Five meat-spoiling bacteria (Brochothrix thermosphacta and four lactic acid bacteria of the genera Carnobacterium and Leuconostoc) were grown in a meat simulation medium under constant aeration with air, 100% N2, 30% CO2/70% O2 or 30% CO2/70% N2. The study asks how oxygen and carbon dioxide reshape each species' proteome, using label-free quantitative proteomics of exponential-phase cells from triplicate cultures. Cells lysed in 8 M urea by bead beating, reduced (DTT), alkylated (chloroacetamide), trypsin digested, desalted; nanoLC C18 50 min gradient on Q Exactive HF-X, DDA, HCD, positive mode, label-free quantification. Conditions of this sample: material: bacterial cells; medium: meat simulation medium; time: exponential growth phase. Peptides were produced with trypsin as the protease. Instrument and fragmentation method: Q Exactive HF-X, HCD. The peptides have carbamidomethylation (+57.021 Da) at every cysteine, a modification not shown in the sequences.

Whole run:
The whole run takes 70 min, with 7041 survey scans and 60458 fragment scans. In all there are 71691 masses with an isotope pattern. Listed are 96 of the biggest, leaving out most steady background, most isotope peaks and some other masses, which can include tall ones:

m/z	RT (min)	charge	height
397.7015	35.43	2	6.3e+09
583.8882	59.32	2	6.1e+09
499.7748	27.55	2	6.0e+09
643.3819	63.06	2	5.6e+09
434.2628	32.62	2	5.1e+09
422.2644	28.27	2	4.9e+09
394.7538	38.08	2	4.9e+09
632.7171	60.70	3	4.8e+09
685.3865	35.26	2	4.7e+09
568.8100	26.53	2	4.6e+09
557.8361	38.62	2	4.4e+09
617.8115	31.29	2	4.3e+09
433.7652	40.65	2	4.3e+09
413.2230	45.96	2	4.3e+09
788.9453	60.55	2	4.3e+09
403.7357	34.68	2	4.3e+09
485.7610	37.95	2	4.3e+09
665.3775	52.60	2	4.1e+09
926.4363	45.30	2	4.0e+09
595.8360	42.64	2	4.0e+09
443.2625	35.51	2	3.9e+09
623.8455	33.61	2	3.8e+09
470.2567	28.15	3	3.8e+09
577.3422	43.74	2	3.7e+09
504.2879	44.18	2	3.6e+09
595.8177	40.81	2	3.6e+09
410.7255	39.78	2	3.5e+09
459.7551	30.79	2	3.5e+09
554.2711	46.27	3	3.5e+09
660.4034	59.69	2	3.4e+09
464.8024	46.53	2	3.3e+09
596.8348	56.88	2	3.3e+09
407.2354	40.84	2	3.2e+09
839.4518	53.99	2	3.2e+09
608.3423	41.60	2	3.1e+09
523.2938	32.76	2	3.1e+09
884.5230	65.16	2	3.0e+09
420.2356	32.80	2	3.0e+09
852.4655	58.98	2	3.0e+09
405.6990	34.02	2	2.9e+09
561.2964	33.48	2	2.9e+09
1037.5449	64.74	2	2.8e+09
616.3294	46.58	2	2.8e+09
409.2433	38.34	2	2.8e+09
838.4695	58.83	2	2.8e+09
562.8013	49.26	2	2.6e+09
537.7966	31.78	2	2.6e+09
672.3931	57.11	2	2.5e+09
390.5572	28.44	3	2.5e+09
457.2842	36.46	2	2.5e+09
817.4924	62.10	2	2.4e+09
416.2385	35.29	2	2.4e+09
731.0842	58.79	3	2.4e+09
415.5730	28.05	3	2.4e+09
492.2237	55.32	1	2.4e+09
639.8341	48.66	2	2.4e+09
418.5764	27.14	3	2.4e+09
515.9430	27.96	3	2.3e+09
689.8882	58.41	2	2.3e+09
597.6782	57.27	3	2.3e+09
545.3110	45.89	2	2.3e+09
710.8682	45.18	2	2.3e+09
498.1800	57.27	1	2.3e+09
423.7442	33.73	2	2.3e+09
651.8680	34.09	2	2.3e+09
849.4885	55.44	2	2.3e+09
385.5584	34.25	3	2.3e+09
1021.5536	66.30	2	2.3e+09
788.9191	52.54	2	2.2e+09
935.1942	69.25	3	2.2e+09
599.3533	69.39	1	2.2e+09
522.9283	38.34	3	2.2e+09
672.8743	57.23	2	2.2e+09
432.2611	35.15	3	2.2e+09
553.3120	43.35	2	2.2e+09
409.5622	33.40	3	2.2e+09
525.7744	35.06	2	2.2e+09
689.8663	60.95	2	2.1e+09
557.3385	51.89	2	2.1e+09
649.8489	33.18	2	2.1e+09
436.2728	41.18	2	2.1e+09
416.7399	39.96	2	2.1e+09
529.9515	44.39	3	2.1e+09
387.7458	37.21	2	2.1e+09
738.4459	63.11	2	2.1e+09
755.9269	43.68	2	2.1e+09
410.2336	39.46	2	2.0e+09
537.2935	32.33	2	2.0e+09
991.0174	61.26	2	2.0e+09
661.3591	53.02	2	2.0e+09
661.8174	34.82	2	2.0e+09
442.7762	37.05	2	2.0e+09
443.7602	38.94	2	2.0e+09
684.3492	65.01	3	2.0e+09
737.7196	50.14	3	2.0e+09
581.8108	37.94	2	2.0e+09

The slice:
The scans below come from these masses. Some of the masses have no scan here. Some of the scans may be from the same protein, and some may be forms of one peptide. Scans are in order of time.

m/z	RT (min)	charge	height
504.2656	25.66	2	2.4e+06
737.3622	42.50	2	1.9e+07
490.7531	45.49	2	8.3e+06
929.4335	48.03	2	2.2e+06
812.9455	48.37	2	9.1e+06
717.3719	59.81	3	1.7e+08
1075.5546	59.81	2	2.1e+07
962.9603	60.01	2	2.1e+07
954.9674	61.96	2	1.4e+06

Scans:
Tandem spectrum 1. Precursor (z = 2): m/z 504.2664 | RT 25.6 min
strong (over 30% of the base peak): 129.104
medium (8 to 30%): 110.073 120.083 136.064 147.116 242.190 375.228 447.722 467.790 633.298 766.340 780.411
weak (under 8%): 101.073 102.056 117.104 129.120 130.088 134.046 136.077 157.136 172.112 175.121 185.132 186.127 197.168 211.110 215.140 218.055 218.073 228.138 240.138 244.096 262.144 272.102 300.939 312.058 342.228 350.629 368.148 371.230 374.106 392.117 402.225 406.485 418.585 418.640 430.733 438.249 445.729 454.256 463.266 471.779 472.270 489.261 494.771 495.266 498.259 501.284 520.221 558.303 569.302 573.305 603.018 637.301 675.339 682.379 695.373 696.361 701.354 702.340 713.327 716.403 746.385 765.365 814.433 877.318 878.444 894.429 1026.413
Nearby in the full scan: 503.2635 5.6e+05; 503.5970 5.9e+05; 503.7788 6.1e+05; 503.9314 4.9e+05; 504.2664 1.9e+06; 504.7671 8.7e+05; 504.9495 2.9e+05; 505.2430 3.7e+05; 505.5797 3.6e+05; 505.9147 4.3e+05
Top candidate: LKEM[Oxidation]DLKD
P(correct): 0.99
Peak annotations: immonium E (102.056), y1+ (134.046), b2+ (242.190), y2+ (262.144), b3+ (371.230), y3+ (375.228), y7++ (447.722), precursor-H2O++ (495.266), b5-CH4SO+ (569.302), b5+ (633.298), y5+ (637.301), y6-CH4SO+ (702.340), b6+ (746.385), y6+ (766.340), y7+ (894.429)

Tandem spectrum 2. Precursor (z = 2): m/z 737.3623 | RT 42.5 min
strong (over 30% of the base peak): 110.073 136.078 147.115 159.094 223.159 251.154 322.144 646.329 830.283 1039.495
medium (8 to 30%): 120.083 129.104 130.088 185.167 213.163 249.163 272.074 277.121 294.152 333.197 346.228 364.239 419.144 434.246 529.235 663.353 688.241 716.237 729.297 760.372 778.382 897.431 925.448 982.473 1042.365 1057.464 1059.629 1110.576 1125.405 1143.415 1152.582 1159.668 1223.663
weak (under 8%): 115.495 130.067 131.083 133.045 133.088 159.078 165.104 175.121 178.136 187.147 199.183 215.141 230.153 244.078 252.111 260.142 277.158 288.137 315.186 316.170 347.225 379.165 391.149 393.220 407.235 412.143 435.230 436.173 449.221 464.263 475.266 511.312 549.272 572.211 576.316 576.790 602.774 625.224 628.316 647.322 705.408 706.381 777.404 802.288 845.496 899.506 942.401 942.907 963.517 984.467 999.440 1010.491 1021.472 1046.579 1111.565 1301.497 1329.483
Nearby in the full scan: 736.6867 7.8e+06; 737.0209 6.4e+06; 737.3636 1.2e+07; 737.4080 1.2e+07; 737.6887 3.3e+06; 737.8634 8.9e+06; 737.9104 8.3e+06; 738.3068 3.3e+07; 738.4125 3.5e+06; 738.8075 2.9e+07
Top candidate: SAYIGGFDSTSNVR
P(correct): 0.99
Peak annotations: immonium F (120.083), a2+ (131.083), immonium Y (136.078), b2+ (159.078), y1+ (175.121), a3+ (294.152), b3+ (322.144), int DSTS (391.149), a4+ (407.235), b4+ (435.230), y4+ (475.266), b6+ (549.272), y5+ (576.316), y11++ (576.790), y6-NH3+ (646.329), y6+ (663.353), y7-H2O+ (760.372), y7+ (778.382), y8+ (925.448), y9+ (982.473), b10+ (999.440), y10-H2O+ (1021.472), y10+ (1039.495), y11+ (1152.582)
Another precursor seems to contribute: HIIFSVANQAVM[Oxidation]K [z=2] - y1+ (147.115), b2+ (251.154), b3+ (364.239), y3+ (393.220), y4+ (464.263), b4+ (511.312), y7+ (777.404), y10+ (1110.576), y11+ (1223.663)

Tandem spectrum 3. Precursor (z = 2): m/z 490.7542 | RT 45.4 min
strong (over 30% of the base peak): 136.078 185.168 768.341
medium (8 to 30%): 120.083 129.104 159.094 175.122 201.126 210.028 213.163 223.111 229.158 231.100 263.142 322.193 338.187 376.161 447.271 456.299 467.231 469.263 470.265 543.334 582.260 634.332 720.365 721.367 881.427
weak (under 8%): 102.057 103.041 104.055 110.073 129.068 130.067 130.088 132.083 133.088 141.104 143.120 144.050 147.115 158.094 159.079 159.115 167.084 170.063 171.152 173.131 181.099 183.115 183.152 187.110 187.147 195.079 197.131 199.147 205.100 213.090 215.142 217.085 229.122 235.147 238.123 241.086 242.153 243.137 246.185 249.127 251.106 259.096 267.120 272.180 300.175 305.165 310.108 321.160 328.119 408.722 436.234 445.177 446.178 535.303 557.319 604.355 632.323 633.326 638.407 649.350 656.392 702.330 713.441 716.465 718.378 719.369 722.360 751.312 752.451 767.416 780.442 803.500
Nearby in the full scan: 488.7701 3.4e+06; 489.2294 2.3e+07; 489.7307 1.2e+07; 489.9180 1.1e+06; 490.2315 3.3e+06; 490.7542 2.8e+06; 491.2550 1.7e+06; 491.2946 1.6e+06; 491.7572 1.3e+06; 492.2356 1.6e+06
Top candidate: VLWDEYR
P(correct): 0.99
Peak annotations: immonium E (102.057), immonium Y (136.078), y1-NH3+ (158.094), immonium W (159.094), y1+ (175.122), a2+ (185.168), b2+ (213.163), int LW-CO (272.180), int LW (300.175), y2-NH3+ (321.160), y2+ (338.187), y5-NH3++ (376.161), y3+ (467.231), y4+ (582.260), y5-NH3+ (751.312), y5+ (768.341), y6+ (881.427)

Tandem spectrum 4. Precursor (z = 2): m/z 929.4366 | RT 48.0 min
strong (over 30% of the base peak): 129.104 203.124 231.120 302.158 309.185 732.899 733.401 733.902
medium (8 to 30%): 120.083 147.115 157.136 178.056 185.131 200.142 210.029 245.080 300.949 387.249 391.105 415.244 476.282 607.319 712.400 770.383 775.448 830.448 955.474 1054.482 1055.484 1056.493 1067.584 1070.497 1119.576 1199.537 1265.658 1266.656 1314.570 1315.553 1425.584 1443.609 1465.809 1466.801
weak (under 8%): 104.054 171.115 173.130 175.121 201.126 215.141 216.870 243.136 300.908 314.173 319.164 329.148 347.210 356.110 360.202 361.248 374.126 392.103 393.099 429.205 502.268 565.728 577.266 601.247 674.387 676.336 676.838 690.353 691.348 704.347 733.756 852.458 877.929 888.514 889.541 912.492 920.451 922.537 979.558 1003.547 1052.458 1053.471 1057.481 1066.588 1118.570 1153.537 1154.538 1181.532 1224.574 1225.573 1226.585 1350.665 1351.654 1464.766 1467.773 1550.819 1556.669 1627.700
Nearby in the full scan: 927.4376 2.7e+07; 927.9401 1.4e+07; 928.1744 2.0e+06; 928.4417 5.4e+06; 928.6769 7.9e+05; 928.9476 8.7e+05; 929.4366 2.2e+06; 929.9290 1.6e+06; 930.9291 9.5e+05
Top candidate: MVAIEDEN[Deamidated]GQYMDTIK
P(correct): 0.90
Peak annotations: immonium M (104.054), y1-H2O+ (129.104), y1+ (147.115), a2+ (203.124), b2+ (231.120), b3+ (302.158), int AIE (314.173), y3+ (361.248), int EDE (374.126), a4+ (387.249), b4+ (415.244), int AIED (429.205), y4+ (476.282), y5+ (607.319), y6+ (770.383), y8+ (955.474), y9-NH3+ (1053.471), y9+ (1070.497), y10-H2O+ (1181.532), y10+ (1199.537), y11+ (1314.570), y12-H2O+ (1425.584), y12+ (1443.609)

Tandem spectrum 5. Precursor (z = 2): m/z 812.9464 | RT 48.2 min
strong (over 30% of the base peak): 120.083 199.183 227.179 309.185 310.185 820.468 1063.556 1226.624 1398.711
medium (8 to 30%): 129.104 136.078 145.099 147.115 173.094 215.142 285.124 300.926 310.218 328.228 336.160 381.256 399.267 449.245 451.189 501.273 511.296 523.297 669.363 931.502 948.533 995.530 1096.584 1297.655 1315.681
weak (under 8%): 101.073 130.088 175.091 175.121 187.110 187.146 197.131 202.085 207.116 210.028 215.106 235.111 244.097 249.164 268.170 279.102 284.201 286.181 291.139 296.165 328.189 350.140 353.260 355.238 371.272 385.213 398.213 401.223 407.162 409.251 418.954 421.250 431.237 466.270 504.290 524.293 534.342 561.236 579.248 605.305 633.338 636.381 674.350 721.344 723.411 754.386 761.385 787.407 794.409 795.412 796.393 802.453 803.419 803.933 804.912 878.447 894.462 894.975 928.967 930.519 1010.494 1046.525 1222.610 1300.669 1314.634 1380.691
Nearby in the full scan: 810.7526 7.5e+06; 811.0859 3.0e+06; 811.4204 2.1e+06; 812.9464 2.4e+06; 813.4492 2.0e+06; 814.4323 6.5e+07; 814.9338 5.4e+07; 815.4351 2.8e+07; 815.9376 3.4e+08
Top candidate: LITAYDQPSLGGVYK
P(correct): 0.99
Peak annotations: immonium Q (101.073), y1-H2O+ (129.104), y1-NH3+ (130.088), immonium Y (136.078), int TA-CO (145.099), y1+ (147.115), int TA (173.094), int IT-CO (187.146), int IT-H2O (197.131), a2+ (199.183), int AY-CO (207.116), int IT (215.142), b2+ (227.179), int AY (235.111), int DQ (244.097), int ITA-H2O (268.170), int YD (279.102), int ITA (286.181), b3-H2O+ (310.218), b3+ (328.228), int TAY (336.160), int AYD (350.140), a4+ (371.272), b4-H2O+ (381.256), b4+ (399.267), int YDQ (407.162), y3+ (409.251), y4-NH3+ (449.245), int TAYD (451.189), y4+ (466.270), int PSLGGV (511.296), y5+ (523.297), y11-NH3++ (605.305), y6+ (636.381), y7+ (723.411), b7-H2O+ (787.407), y8-H2O+ (802.453), precursor-H2O++ (803.933), y8+ (820.468), y9-H2O+ (930.519), y9-NH3+ (931.502), y9+ (948.533), y10-NH3+ (1046.525), y10+ (1063.556), y11+ (1226.624), y12+ (1297.655), y13-H2O+ (1380.691), y13+ (1398.711)

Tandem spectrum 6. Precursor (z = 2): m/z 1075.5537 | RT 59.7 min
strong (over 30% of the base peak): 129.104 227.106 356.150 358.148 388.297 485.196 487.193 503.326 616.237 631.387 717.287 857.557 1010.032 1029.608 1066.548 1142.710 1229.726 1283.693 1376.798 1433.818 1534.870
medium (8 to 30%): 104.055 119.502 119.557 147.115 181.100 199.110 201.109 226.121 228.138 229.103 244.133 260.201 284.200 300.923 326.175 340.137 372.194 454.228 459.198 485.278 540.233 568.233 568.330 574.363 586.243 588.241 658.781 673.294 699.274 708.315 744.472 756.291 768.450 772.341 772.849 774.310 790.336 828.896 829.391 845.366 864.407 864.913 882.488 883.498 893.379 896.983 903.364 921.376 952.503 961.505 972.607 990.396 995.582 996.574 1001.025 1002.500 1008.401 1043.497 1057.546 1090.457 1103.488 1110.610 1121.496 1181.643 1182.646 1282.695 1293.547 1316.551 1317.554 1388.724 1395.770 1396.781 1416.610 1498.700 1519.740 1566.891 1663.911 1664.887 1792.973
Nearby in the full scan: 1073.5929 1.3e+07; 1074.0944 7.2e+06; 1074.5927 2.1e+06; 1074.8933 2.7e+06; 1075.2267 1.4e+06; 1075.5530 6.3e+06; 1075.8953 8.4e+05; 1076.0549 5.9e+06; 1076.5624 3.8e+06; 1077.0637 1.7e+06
Top candidate: MPEEETGFSLGDLLGADKLK
P(correct): 0.99
Peak annotations: immonium M (104.055), y1-H2O+ (129.104), y1+ (147.115), int PE-CO (199.110), a2+ (201.109), int PE (227.106), b2+ (229.103), int DK (244.133), y2+ (260.201), int LLG (284.200), b3-H2O+ (340.137), int PEE (356.150), b3+ (358.148), int GADK (372.194), y3+ (388.297), a4+ (459.198), int PEEE (485.196), b4+ (487.193), y4+ (503.326), y5+ (574.363), int PEEET (586.243), a5+ (588.241), b5+ (616.237), y6+ (631.387), b6-H2O+ (699.274), b6+ (717.287), y7+ (744.472), b7-H2O+ (756.291), b7+ (774.310), y8+ (857.557), a8+ (893.379), y17++ (896.983), b8-H2O+ (903.364), b8+ (921.376), y18-H2O++ (952.503), y18++ (961.505), b9-H2O+ (990.396), y19-H2O++ (1001.025), b19++ (1002.500), y19++ (1010.032), y10+ (1029.608), precursor-H2O++ (1066.548), b10-H2O+ (1103.488), b10+ (1121.496), y12+ (1229.726), b12+ (1293.547), y13+ (1376.798), y14+ (1433.818), y15+ (1534.870), y16+ (1663.911), y17+ (1792.973)
Another precursor seems to contribute: AYATHEGDTGSPEVQIAVLTADINSLNGHLK [z=3] - y5+ (568.330), y7+ (768.450), y8+ (882.488), y9+ (995.582), b11+ (1090.457), y10+ (1110.610), y11+ (1181.643), y12+ (1282.695), b13+ (1316.551), y13+ (1395.770)

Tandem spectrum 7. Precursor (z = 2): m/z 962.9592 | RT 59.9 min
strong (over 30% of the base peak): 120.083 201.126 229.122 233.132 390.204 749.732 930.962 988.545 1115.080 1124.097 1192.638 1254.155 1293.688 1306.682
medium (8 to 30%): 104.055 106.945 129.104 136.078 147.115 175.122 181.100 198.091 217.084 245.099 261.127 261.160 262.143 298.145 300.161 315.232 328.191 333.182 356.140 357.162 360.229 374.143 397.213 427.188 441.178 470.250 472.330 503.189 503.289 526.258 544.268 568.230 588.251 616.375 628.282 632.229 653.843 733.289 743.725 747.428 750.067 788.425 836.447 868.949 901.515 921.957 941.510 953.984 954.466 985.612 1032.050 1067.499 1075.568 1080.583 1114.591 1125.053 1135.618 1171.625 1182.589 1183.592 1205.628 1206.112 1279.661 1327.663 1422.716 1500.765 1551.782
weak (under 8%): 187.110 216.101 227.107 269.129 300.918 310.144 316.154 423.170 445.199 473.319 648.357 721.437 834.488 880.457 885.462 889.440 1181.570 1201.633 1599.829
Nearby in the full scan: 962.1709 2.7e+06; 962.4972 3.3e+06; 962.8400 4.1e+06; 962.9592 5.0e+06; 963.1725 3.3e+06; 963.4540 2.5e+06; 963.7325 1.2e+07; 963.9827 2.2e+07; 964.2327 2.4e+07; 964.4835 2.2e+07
Top candidate: M[Oxidation]PEEETGFSLGDLLGADK
P(correct): 0.99
Peak annotations: immonium M (104.055), immonium F (120.083), y1-H2O+ (129.104), y1+ (147.115), b2-CH4SO+ (181.100), b2+ (245.099), y2+ (262.143), b3-CH4SO+ (310.144), y3-NH3+ (316.154), y3+ (333.182), b3+ (374.143), y4+ (390.204), b4+ (503.189), y5+ (503.289), b5-CH4SO+ (568.230), y6+ (616.375), b5+ (632.229), y8+ (788.425), y17++ (889.440), y9+ (901.515), precursor-CH4SO++ (930.962), y10+ (988.545), y11+ (1135.618), y12+ (1192.638), y13+ (1293.688), y15+ (1551.782)

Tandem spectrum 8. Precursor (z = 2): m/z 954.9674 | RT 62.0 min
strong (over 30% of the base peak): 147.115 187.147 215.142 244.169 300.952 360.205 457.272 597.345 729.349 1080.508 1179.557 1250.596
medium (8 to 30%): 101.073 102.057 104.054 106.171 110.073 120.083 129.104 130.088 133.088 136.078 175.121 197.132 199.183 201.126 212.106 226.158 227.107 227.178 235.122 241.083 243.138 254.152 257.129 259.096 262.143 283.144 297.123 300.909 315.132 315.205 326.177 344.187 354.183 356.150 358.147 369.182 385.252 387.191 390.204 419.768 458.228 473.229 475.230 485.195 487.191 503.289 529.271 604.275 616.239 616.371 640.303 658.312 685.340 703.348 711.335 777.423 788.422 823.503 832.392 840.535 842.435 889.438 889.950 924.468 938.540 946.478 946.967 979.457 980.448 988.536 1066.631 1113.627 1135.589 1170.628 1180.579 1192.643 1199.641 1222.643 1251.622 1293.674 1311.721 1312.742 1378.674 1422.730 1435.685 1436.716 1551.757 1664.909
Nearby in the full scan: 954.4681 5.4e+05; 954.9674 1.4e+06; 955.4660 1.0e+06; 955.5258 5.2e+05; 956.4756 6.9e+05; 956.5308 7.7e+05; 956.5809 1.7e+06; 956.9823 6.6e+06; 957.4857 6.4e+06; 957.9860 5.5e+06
Compared with scan 7, the neutral mass is about 15.98 Da lighter. The peaks in common include that scan's y5+, y6+, y8+, y10+, y12+, y13+, y15+ and y17++. Shifted by that mass: scan 7's b5+ to 616.239.
Top candidate: MPEEETGFSLGDLLGADK
P(correct): 0.99
Peak annotations: immonium E (102.057), immonium M (104.054), immonium F (120.083), y1-H2O+ (129.104), y1-NH3+ (130.088), y1+ (147.115), y2+ (262.143), int PEE (356.150), b3+ (358.147), y4+ (390.204), int PEEE (485.195), b4+ (487.191), y5+ (503.289), b5+ (616.239), y6+ (616.371), y14-NH3++ (703.348), y8+ (788.422), y16-NH3++ (832.392), y17++ (889.438), y10+ (988.536), y12+ (1192.643), y13+ (1293.674), y14+ (1422.730), y15+ (1551.757)
Another precursor seems to contribute: TLEEGQAVTFEVEDGQR [z=2] - y1+ (175.121), b2+ (215.142), b3+ (344.187), y3+ (360.205), b4+ (473.229), y4+ (475.230), y5+ (604.275), b6+ (658.312), b7+ (729.349), y8+ (979.457), y9+ (1080.508), y12+ (1378.674)

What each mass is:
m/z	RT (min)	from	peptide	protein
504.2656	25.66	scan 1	LKEM[Oxidation]DLKD	rpfA
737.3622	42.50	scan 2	SAYIGGFDSTSNVR	Nicotinate phosphoribosyltransferase (A0A1D2LI65)
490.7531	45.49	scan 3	VLWDEYR	Nicotinate phosphoribosyltransferase (A0A1D2LI65)
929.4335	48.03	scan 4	MVAIEDEN[Deamidated]GQYMDTIK	Nicotinate phosphoribosyltransferase (A0A1D2LI65)
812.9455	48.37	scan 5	LITAYDQPSLGGVYK	Nicotinate phosphoribosyltransferase (A0A1D2LI65)
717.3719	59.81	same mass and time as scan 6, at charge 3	MPEEETGFSLGDLLGADKLK	rpfA
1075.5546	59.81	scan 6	MPEEETGFSLGDLLGADKLK	rpfA
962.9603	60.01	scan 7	M[Oxidation]PEEETGFSLGDLLGADK	rpfA
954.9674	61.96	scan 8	MPEEETGFSLGDLLGADK	rpfA

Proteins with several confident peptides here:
- Scans 1, 6, 7 and 8: 3 peptides of 30S ribosomal protein S1 (rpfA, A0A1D2LUN4). These scans cover residues 368-393 of its 393 residues.
- Scans 2, 3, 4 and 5: 4 peptides of Nicotinate phosphoribosyltransferase (CNY62_01005, A0A1D2LI65). These scans cover residues 178-191, 320-350 and 447-453 of its 497 residues.